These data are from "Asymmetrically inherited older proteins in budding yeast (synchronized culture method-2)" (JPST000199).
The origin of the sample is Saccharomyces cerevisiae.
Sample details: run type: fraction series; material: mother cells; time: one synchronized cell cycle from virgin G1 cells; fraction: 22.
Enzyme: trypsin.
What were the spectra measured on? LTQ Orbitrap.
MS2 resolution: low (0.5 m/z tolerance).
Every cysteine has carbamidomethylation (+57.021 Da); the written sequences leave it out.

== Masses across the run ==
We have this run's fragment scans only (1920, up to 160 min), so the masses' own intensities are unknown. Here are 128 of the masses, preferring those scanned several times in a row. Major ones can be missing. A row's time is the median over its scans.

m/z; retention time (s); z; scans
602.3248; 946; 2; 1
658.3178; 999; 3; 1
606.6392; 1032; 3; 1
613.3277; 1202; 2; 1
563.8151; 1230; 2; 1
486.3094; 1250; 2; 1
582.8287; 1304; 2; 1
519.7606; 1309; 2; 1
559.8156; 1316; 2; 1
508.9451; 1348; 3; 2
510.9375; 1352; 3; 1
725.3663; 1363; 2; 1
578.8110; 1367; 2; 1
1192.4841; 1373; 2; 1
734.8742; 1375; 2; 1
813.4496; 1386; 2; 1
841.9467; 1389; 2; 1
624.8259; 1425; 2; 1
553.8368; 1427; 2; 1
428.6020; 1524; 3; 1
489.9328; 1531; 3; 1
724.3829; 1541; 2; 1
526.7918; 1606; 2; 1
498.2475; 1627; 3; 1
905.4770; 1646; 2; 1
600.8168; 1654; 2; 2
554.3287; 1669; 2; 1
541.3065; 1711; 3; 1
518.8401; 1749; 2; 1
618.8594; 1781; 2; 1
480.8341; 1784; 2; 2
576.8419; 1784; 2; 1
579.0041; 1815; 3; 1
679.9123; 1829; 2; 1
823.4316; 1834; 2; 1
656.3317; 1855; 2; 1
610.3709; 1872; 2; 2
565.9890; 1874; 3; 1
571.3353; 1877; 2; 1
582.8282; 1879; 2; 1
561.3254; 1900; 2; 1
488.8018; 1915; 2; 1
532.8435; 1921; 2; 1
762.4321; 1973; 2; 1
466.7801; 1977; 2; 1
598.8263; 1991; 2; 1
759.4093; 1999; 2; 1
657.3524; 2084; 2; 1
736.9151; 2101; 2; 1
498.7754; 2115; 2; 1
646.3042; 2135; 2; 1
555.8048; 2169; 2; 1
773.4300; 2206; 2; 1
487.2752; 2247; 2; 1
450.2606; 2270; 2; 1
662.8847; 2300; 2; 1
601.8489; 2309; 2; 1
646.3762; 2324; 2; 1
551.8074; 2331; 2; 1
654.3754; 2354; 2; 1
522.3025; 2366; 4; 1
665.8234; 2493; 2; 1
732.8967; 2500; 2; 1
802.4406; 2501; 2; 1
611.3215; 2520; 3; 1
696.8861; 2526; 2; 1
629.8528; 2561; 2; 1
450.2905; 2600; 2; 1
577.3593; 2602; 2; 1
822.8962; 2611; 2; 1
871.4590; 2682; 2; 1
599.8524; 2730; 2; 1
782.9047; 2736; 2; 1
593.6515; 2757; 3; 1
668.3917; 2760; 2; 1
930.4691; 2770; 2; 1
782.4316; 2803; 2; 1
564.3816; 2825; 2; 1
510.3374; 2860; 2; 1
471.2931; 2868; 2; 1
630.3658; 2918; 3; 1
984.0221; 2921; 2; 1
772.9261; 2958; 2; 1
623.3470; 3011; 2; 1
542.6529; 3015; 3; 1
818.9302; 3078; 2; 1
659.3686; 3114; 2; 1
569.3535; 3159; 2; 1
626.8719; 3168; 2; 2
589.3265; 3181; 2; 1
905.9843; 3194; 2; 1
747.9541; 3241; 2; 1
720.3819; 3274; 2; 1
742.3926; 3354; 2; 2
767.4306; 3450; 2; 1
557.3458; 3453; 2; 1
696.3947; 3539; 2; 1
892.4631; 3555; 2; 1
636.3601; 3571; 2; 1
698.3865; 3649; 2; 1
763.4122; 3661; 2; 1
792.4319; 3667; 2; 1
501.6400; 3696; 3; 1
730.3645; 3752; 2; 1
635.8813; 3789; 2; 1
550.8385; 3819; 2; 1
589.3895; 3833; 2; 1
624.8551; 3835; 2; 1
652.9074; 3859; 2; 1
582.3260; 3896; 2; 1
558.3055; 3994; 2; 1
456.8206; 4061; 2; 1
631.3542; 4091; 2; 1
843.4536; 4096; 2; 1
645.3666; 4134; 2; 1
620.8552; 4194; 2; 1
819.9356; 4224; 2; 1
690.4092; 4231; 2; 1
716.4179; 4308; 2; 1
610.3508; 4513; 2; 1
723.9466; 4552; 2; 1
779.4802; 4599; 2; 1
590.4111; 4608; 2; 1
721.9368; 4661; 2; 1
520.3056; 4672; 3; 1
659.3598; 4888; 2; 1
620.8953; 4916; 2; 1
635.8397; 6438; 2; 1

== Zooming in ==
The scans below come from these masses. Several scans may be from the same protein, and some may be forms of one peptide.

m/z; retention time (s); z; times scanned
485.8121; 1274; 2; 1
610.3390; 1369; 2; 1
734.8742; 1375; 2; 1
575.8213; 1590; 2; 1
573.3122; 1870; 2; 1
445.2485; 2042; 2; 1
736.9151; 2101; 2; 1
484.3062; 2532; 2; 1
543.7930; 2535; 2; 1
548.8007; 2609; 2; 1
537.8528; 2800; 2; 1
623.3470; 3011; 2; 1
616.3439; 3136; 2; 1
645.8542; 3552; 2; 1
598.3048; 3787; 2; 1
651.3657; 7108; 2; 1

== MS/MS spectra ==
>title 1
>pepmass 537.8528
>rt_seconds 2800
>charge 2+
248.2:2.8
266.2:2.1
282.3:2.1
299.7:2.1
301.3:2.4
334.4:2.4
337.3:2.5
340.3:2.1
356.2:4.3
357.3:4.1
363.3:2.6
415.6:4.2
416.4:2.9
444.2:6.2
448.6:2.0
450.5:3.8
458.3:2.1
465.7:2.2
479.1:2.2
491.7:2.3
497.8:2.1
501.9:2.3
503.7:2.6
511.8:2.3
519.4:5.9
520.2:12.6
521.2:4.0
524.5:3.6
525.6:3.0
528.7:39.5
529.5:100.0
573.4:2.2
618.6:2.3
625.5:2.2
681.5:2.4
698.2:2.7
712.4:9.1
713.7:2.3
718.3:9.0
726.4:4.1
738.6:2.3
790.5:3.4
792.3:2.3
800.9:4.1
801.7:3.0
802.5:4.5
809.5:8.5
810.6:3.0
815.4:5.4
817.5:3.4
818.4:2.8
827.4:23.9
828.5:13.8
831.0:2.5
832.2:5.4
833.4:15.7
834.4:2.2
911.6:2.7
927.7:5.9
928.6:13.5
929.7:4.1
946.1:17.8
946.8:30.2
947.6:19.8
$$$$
Marked peaks:
266.2 → y2 +LK(+6)
337.3 → y3 +A
712.4 → y6 +YVL
827.4 → y7 +D
363.3 → b3 +K(+6)LD
625.5 → b5 +YV
809.5 → b7 +LA
528.7 → precursor-H2O++
828.5 → y7 isotope
Best match: K(+6)LDYVLALK(+6)
ID confidence: very likely, 95%

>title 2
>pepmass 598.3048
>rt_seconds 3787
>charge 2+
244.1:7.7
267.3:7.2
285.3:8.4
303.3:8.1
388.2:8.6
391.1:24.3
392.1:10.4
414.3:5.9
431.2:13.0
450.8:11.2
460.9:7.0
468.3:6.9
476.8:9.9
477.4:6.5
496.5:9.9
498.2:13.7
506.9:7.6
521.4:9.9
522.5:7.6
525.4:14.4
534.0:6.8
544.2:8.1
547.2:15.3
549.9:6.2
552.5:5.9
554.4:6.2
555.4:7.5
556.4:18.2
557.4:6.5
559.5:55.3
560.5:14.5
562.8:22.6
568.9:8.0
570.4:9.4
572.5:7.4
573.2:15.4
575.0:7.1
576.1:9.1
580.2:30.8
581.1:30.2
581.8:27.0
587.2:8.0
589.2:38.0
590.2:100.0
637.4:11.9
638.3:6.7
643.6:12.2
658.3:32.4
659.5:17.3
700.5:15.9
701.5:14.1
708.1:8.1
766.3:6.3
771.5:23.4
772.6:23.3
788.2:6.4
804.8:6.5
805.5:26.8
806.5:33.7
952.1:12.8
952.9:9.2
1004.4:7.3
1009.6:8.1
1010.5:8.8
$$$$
Marked peaks:
303.3 → y2 +QR
431.2 → y3 +Q
559.5 → y4 +Q
658.3 → y5 +V
805.5 → y6 +F
476.8 → y7++ +F
1009.6 → y8 +G
244.1 → b2 +WG
391.1 → b3 +F
637.4 → b5 +FV
414.3 → y3-NH3
788.2 → y6-NH3
1004.4 → b8-NH3
589.2 → precursor-H2O++
590.2 → precursor-NH3++
560.5 → y4 isotope
659.5 → y5 isotope
Best match: WGFFVQQQR
ID confidence: near certain, 99%

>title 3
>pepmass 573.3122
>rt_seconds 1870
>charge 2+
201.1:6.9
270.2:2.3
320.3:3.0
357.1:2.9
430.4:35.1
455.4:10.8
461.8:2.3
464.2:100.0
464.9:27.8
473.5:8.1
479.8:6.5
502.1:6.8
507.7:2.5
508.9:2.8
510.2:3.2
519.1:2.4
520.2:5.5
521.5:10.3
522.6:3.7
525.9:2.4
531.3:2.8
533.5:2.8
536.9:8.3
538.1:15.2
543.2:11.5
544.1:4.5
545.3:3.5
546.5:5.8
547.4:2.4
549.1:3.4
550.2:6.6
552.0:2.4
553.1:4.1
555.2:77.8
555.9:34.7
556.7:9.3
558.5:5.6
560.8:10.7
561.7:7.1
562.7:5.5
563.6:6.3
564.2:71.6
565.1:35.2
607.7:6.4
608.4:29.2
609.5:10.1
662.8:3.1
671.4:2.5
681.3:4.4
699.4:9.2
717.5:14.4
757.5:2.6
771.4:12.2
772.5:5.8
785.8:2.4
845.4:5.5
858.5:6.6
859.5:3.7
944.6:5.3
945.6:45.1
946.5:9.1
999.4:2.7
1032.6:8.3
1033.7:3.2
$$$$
Marked peaks:
521.5 → y5
608.4 → y6 +S
771.4 → y7 +Y
858.5 → y8 +S
945.6 → y9 +S
473.5 → y9++
1032.6 → y10 +S
201.1 → b2 +IS
538.1 → b5 +SSY
320.3 → y3-NH3
270.2 → b3-H2O
357.1 → b4-H2O
520.2 → b5-H2O
564.2 → precursor-H2O++
522.6 → y5 isotope
609.5 → y6 isotope
772.5 → y7 isotope
859.5 → y8 isotope
946.5 → y9 isotope
1033.7 → y10 isotope
Best match: ISSSYSPSALK(+6)
ID confidence: near certain, 99%

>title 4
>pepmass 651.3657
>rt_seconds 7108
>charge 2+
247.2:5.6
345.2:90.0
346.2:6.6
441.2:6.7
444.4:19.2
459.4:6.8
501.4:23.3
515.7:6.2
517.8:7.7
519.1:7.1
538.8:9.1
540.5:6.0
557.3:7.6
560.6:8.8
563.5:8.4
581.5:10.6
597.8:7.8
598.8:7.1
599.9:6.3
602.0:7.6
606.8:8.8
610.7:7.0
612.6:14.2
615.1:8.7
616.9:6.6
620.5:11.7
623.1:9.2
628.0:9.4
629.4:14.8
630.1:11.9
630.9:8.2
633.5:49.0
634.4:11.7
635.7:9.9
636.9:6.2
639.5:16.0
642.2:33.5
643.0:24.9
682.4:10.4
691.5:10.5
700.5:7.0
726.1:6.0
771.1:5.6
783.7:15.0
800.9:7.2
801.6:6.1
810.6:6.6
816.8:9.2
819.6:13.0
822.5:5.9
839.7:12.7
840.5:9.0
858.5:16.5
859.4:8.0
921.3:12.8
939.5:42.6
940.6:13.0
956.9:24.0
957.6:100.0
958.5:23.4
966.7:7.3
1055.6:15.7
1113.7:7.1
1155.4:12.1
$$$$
Marked peaks: none made
Best match: no reliable match

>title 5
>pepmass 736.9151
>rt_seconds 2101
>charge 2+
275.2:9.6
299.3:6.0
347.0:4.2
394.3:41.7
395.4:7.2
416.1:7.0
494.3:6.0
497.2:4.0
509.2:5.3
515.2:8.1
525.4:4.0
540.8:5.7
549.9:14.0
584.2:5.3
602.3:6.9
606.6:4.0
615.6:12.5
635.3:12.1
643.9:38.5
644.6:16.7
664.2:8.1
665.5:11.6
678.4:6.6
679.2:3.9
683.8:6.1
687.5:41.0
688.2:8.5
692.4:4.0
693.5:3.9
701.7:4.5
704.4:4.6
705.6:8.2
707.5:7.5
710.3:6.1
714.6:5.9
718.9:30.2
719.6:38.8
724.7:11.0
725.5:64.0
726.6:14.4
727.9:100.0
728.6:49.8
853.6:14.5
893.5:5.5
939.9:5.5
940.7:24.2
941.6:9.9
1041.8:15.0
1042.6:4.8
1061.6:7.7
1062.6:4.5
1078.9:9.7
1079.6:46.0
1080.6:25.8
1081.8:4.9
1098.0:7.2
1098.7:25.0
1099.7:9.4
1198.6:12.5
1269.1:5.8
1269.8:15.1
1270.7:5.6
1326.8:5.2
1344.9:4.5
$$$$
Marked peaks:
394.3 → y4
509.2 → y5 +D
719.6 → y7 +PL
853.6 → y8 +K(+6)
940.7 → y9 +S
1041.8 → y10 +T
1098.7 → y11 +G
549.9 → y11++
615.6 → y12++ +M
643.9 → y13++ +G
687.5 → y14++ +S
1079.6 → b11
1269.8 → y13-NH3
515.2 → b6-H2O
602.3 → b7-H2O
1061.6 → b11-H2O
727.9 → precursor-H2O++
395.4 → y4 isotope
941.6 → y9 isotope
1042.6 → y10 isotope
1080.6 → b11 isotope
1099.7 → y11 isotope
1270.7 → y13-NH3 isotope
Best match: VSGMGTSK(+6)PLDLAGK(+6)
ID confidence: near certain, 99%

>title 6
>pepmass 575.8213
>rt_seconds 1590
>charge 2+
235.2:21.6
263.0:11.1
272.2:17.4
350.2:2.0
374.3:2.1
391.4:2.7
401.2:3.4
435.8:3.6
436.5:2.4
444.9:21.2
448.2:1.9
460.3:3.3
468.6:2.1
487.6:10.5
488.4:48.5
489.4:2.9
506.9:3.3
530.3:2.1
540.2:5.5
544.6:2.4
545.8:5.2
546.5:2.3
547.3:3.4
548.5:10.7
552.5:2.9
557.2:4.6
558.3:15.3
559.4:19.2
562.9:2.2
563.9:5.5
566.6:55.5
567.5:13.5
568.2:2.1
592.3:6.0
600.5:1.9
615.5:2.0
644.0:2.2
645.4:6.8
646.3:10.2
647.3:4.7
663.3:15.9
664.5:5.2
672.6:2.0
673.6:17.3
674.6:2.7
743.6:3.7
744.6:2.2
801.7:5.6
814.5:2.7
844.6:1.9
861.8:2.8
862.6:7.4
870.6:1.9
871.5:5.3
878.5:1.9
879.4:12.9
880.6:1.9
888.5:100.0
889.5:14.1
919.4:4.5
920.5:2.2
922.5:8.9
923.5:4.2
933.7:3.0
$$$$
Marked peaks:
391.4 → y3 +LPR(+6)
488.4 → y4 +P
559.4 → y5 +A
673.6 → y6 +N
401.2 → y7++ +Q
888.5 → y8 +S
444.9 → y8++
350.2 → b3 +YVS
592.3 → b5 +QN
663.3 → b6 +A
374.3 → y3-NH3
870.6 → y8-H2O
871.5 → y8-NH3
460.3 → b4-H2O
645.4 → b6-H2O
646.3 → b6-NH3
235.2 → a2
566.6 → precursor-H2O++
489.4 → y4 isotope
647.3 → b6-NH3 isotope
674.6 → y6 isotope
889.5 → y8 isotope
Best match: YVSQNAPLPR(+6)
ID confidence: near certain, 99%

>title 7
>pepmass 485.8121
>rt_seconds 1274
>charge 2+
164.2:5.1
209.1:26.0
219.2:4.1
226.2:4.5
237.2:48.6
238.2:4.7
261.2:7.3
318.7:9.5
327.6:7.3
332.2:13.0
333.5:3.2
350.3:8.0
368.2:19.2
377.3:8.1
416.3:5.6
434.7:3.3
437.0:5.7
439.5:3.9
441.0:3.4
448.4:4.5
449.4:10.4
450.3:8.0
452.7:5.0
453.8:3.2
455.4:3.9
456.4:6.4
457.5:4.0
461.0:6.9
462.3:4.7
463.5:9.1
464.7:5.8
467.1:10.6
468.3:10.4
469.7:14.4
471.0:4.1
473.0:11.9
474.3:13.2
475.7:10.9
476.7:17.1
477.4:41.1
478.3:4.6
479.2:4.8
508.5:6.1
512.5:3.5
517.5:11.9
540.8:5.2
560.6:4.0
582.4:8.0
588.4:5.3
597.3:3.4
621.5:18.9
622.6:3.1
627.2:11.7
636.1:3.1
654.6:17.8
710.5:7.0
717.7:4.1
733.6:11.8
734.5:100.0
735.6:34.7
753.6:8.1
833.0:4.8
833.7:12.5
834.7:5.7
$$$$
Marked peaks:
508.5 → y4
621.5 → y5 +I
734.5 → y6 +I
368.2 → y6++
833.7 → y7 +V
237.2 → b2 +HV
350.3 → b3 +I
463.5 → b4 +I
377.3 → y3-H2O
219.2 → b2-H2O
332.2 → b3-H2O
209.1 → a2
622.6 → y5 isotope
735.6 → y6 isotope
834.7 → y7 isotope
Best match: HVIILQNK(+6)
ID confidence: very likely, 95%

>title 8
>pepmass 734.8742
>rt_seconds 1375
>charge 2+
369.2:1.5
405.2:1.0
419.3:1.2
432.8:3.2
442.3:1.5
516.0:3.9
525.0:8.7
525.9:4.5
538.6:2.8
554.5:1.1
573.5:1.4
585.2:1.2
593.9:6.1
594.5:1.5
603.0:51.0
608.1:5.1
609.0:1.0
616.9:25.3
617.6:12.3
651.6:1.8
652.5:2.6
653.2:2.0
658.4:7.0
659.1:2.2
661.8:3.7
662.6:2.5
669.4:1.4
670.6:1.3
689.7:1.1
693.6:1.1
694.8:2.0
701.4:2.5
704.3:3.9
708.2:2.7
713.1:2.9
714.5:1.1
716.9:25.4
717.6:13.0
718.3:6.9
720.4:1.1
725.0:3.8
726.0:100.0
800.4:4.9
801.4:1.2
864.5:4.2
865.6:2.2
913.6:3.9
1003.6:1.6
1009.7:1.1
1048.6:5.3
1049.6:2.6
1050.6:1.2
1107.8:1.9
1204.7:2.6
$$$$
Marked peaks:
701.4 → y6
800.4 → y7 +V
913.6 → y8 +I
1204.7 → y11 +PGH
603.0 → y11++
726.0 → precursor-H2O++
801.4 → y7 isotope
Best match: YTPGHIVCVGTHK
ID confidence: near certain, 99%

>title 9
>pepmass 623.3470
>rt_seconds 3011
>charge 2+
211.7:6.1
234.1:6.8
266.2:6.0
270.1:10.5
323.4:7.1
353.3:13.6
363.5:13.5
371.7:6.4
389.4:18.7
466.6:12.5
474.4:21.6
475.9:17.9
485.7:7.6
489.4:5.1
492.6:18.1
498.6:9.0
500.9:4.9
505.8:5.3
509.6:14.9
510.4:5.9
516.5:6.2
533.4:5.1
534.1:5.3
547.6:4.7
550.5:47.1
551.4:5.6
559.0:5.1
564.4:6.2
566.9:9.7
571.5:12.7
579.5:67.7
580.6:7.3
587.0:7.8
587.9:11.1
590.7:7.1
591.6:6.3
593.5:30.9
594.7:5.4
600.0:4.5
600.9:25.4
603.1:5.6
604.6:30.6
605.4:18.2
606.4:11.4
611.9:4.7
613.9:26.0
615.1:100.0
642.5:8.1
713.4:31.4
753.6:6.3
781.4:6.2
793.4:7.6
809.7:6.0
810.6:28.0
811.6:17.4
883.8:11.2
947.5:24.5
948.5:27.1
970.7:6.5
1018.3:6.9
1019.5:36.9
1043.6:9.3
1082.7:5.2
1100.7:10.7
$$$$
Marked peaks:
323.4 → y3 +LGK(+6)
753.6 → y6 +PFW
810.6 → y7 +G
947.5 → y8 +H
474.4 → y8++
793.4 → y7-NH3
811.6 → y7 isotope
Best match: NIAHGPFWLGK(+6)
ID confidence: near certain, 99%

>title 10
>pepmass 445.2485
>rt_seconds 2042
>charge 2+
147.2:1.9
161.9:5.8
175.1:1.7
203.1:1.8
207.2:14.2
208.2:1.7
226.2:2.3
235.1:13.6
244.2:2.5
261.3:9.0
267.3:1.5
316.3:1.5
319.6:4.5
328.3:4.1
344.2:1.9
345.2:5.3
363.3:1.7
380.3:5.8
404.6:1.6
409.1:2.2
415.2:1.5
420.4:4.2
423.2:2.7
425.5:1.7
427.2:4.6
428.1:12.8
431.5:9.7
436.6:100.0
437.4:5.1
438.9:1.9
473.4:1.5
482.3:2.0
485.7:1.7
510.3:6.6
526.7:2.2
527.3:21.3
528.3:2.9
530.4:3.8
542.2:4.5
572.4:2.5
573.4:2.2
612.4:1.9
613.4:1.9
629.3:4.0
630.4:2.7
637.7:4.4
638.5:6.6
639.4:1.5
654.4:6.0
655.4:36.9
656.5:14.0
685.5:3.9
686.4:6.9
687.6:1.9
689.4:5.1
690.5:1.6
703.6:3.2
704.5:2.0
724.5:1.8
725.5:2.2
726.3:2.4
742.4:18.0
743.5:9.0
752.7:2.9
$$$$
Marked peaks:
380.3 → y3 +LNK(+6)
527.3 → y4 +F
655.4 → y5 +Q
328.3 → y5++
742.4 → y6 +S
235.1 → b2 +FS
345.2 → b3-H2O
207.2 → a2
436.6 → precursor-H2O++
528.3 → y4 isotope
656.5 → y5 isotope
743.5 → y6 isotope
Best match: FSQFLNK(+6)
ID confidence: near certain, 99%

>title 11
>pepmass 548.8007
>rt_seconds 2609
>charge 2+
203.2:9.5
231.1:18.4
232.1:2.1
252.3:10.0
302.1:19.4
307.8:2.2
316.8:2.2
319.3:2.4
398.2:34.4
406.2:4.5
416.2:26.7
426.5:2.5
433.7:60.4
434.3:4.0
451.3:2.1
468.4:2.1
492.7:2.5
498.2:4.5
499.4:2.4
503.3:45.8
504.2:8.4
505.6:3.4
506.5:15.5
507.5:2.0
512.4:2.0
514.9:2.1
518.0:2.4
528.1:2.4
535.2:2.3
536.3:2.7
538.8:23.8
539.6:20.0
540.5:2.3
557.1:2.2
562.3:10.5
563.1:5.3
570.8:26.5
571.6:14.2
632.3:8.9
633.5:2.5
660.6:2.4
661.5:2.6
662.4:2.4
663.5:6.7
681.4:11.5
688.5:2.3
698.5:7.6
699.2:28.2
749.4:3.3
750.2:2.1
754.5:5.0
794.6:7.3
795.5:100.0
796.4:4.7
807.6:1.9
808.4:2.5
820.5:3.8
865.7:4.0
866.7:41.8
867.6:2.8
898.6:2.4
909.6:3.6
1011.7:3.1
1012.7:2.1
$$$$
Marked peaks:
535.2 → y5
698.5 → y6 +Y
795.5 → y7 +P
398.2 → y7++
866.7 → y8 +A
433.7 → y8++
231.1 → b2 +VM
302.1 → b3 +A
562.3 → b5 +PY
681.4 → y6-NH3
754.5 → b7-H2O
898.6 → b9-H2O
203.2 → a2
796.4 → y7 isotope
867.6 → y8 isotope
Best match: VMAPYLPGSR(+6)
ID confidence: near certain, 99%

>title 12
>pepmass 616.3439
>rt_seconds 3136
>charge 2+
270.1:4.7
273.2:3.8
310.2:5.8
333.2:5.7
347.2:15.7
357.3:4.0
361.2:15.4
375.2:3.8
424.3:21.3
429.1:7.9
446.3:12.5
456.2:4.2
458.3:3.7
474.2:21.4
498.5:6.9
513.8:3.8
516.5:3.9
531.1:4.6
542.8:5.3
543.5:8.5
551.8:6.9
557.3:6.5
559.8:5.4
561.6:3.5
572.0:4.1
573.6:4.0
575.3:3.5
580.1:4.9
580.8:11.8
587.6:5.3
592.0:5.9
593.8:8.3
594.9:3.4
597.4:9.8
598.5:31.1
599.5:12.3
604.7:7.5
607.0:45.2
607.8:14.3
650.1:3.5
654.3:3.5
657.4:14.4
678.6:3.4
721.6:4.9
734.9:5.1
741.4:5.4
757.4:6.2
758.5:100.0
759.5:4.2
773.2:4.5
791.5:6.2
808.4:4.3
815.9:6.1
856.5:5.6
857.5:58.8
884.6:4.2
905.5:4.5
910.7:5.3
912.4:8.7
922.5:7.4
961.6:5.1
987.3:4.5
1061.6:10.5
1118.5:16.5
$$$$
Marked peaks:
543.5 → y4
657.4 → y5 +N
758.5 → y6 +T
857.5 → y7 +V
1061.6 → y9 +GF
1118.5 → y10 +G
375.2 → b4
474.2 → b5 +V
575.3 → b6 +T
741.4 → y6-NH3
357.3 → b4-H2O
557.3 → b6-H2O
347.2 → a4
446.3 → a5
607.0 → precursor-H2O++
759.5 → y6 isotope
Best match: IGGFVTNLNYK(+6)
ID confidence: near certain, 99%

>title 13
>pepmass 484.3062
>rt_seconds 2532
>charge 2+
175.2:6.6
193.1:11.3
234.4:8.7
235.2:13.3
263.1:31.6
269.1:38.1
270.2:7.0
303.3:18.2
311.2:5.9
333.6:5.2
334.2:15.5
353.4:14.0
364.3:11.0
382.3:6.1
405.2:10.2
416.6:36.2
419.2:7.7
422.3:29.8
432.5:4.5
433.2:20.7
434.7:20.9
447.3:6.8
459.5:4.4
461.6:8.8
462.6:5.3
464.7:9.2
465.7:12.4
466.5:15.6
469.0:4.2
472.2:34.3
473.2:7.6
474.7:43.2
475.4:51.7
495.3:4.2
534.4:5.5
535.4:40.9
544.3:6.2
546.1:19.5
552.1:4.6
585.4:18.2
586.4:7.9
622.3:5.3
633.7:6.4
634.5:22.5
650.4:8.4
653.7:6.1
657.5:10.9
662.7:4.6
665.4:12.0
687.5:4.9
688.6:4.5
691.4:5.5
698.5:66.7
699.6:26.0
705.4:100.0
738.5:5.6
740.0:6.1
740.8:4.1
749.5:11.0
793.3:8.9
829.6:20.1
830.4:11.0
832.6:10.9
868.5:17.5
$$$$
Marked peaks:
422.3 → y3 +LQR(+6)
535.4 → y4 +I
634.5 → y5 +V
705.4 → y6 +A
353.4 → y6++
868.5 → y7 +Y
434.7 → y7++
263.1 → b2 +VY
334.2 → b3 +A
433.2 → b4 +V
546.1 → b5 +I
235.2 → a2
405.2 → y3-NH3 or a4
475.4 → precursor-H2O++
Best match: VYAVILQR(+6)
ID confidence: near certain, 99%

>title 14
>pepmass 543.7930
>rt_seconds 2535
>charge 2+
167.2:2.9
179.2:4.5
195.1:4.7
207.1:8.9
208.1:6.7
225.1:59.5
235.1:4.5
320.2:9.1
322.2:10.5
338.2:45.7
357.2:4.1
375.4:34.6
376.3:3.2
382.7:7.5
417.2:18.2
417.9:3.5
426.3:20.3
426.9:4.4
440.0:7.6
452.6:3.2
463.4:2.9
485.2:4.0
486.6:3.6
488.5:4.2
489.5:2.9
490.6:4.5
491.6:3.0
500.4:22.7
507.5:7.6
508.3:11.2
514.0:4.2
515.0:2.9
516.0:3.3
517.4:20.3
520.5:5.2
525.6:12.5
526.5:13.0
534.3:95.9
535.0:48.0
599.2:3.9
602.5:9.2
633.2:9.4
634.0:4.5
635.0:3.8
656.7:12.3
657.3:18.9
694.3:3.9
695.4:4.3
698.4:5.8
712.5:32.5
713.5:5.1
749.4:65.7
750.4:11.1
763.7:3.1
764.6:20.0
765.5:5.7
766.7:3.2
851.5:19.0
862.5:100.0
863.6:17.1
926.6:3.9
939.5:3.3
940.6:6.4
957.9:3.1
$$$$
Marked peaks:
488.5 → y4
602.5 → y5 +N
749.4 → y6 +F
862.5 → y7 +I
500.4 → y8++ +H
225.1 → b2 +SH
338.2 → b3 +I
485.2 → b4 +F
599.2 → b5 +N
712.5 → b6 +I
940.6 → b8 +PM
357.2 → y3-H2O
207.1 → b2-H2O
320.2 → b3-H2O
694.3 → b6-H2O
695.4 → b6-NH3
375.4 → y3 or y6++
535.0 → precursor-H2O++
713.5 → b6 isotope
750.4 → y6 isotope
863.6 → y7 isotope
Best match: SHIFNIPMK
ID confidence: near certain, 99%

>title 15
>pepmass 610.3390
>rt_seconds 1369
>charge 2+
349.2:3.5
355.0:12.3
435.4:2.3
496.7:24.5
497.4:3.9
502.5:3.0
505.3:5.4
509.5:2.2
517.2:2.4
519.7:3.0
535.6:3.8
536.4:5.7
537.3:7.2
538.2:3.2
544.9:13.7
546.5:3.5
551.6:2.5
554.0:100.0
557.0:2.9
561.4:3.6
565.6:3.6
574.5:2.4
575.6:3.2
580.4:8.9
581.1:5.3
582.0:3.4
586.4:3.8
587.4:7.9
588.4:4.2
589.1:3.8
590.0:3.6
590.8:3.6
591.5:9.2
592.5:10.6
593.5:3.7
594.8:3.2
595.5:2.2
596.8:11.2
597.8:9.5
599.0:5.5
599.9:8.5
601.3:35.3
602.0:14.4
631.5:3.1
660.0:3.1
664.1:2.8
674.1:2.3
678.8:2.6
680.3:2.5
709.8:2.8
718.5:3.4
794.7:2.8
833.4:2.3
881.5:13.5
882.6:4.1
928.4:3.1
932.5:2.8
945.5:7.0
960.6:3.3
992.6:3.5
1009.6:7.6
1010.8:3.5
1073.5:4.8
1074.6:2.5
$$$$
Marked peaks:
502.5 → y4
631.5 → y5 +E
881.5 → y7 +SY
1009.6 → y8 +Q
554.0 → y9++ +P
718.5 → b6
945.5 → b8 +NL
1073.5 → b9 +K
992.6 → y8-NH3
544.9 → y9-H2O++
928.4 → b8-NH3
601.3 → precursor-H2O++
882.6 → y7 isotope
1010.8 → y8 isotope
1074.6 → b9 isotope
Best match: IPQSYENLKK
ID confidence: near certain, 99%

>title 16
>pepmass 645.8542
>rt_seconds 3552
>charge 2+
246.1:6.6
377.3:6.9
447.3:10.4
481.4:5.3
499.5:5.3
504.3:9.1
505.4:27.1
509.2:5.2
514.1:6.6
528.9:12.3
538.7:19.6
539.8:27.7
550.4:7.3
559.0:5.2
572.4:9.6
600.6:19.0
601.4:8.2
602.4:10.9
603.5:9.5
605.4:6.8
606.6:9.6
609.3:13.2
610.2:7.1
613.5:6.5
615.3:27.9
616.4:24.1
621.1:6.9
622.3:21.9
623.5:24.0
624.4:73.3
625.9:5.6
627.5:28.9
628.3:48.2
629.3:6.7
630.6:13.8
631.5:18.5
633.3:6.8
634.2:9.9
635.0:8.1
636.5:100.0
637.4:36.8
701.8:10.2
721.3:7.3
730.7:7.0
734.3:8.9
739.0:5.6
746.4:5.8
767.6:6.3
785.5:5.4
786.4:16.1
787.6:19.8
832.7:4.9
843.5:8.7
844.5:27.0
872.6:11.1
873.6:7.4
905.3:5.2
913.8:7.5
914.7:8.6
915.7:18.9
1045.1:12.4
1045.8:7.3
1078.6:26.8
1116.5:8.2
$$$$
Marked peaks:
624.4 → y5
787.6 → y6 +Y
844.5 → y7 +G
915.7 → y8 +A
1078.6 → y9 +Y
539.8 → y9++
447.3 → b4
504.3 → b5 +G
636.5 → precursor-H2O++
Best match: VIYAGYLQMAR(+6)
ID confidence: near certain, 99%

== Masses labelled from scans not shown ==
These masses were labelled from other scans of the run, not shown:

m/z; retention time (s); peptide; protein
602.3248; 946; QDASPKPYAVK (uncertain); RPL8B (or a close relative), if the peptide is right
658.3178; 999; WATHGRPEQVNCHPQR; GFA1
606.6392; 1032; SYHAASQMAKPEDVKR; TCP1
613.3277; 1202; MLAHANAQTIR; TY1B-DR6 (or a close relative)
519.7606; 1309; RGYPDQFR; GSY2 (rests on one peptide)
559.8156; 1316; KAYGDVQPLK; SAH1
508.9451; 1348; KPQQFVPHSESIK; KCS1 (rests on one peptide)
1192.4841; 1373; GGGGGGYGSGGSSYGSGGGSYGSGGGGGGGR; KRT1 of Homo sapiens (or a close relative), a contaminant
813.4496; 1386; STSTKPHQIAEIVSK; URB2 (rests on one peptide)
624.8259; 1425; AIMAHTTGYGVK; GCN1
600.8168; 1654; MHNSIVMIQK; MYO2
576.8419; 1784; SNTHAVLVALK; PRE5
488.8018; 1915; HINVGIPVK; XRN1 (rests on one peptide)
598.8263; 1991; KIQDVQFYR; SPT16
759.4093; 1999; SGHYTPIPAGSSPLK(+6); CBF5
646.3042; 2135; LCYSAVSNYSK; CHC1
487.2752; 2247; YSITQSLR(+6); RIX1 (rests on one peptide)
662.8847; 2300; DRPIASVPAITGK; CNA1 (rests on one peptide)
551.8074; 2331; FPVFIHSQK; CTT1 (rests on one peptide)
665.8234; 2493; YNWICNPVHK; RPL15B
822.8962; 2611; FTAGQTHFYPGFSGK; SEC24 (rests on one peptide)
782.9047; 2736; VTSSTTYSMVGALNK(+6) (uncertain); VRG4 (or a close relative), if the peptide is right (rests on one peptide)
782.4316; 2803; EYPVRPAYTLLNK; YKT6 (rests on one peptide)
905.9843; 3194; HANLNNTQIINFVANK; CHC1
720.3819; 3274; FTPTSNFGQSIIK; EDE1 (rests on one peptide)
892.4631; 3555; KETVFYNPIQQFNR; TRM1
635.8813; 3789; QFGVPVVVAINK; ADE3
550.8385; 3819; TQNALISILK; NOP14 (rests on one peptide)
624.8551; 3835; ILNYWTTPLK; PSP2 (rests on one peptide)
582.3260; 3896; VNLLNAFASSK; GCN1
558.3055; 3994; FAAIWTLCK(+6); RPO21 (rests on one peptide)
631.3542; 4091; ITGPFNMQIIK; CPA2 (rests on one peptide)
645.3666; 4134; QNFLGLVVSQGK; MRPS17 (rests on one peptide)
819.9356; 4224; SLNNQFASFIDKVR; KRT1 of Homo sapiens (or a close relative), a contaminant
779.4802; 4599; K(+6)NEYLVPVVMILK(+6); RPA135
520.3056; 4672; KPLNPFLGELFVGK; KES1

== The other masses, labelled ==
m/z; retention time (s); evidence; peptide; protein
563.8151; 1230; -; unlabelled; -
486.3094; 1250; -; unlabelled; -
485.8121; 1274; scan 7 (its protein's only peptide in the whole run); HVIILQNK(+6); GCD11 (rests on one peptide)
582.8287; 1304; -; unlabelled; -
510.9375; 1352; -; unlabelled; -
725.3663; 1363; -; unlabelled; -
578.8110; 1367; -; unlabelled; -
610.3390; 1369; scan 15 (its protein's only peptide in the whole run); IPQSYENLKK; HRI1 (rests on one peptide)
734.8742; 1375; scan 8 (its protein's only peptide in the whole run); YTPGHIVCVGTHK; AKL1 (rests on one peptide)
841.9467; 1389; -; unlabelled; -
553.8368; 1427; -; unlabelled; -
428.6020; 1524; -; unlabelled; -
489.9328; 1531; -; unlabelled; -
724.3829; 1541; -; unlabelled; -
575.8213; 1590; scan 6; YVSQNAPLPR(+6); KEL3
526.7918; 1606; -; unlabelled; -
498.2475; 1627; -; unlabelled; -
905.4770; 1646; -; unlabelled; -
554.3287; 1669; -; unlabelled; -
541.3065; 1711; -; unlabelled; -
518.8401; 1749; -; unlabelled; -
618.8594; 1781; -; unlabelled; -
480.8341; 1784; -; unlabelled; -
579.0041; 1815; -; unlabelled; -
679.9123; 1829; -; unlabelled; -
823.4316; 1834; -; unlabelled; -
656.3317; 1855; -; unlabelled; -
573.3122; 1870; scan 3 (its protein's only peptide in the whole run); ISSSYSPSALK(+6); MDV1 (rests on one peptide)
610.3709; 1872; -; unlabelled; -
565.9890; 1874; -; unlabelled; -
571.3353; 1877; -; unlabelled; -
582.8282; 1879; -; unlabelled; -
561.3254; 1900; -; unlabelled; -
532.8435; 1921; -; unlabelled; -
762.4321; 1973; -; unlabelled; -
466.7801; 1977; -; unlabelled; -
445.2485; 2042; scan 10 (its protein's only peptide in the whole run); FSQFLNK(+6); GET3 (rests on one peptide)
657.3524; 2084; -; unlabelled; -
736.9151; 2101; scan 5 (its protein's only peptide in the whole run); VSGMGTSK(+6)PLDLAGK(+6); NUP170 (rests on one peptide)
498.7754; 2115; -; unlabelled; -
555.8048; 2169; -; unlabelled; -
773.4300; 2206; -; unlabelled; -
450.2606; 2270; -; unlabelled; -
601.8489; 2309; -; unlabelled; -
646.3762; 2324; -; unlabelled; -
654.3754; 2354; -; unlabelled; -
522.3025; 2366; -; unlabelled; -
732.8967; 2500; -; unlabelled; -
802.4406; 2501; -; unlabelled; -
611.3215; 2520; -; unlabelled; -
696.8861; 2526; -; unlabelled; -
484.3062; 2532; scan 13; VYAVILQR(+6); RIA1
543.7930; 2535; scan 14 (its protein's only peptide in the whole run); SHIFNIPMK; UBA2 (rests on one peptide)
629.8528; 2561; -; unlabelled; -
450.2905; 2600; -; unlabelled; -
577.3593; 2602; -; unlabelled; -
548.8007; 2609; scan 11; VMAPYLPGSR(+6); RPN2
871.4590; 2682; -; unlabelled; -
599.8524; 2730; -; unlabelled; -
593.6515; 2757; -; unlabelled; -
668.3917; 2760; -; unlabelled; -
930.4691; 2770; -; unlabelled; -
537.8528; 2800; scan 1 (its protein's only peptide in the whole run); K(+6)LDYVLALK(+6); RPS9B (or a close relative) (rests on one peptide)
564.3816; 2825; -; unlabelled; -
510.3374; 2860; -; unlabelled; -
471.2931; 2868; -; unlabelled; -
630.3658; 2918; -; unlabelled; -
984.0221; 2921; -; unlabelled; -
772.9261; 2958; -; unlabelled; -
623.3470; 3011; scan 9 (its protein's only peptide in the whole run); NIAHGPFWLGK(+6); HNM1 (rests on one peptide)
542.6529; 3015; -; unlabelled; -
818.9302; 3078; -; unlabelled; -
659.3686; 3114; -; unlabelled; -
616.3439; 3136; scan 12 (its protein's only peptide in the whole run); IGGFVTNLNYK(+6); YKL100C (rests on one peptide)
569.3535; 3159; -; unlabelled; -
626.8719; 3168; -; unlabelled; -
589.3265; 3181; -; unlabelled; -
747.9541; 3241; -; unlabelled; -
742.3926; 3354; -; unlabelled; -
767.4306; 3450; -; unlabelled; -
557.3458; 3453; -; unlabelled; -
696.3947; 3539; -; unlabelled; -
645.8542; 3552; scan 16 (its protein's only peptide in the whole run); VIYAGYLQMAR(+6); YOL057W (rests on one peptide)
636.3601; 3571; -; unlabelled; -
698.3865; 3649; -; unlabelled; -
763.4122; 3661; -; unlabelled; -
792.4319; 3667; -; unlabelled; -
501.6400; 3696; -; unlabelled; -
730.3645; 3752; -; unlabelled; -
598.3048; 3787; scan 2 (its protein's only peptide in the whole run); WGFFVQQQR; GIP3 (rests on one peptide)
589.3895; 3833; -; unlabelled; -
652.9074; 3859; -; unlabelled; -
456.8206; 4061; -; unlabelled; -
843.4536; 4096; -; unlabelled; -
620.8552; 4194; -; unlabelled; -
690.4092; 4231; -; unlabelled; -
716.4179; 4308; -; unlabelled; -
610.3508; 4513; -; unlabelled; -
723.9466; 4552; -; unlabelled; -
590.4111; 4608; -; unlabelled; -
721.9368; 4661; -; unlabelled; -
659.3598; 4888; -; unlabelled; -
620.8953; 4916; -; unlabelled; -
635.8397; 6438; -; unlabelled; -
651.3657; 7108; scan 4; unlabelled; -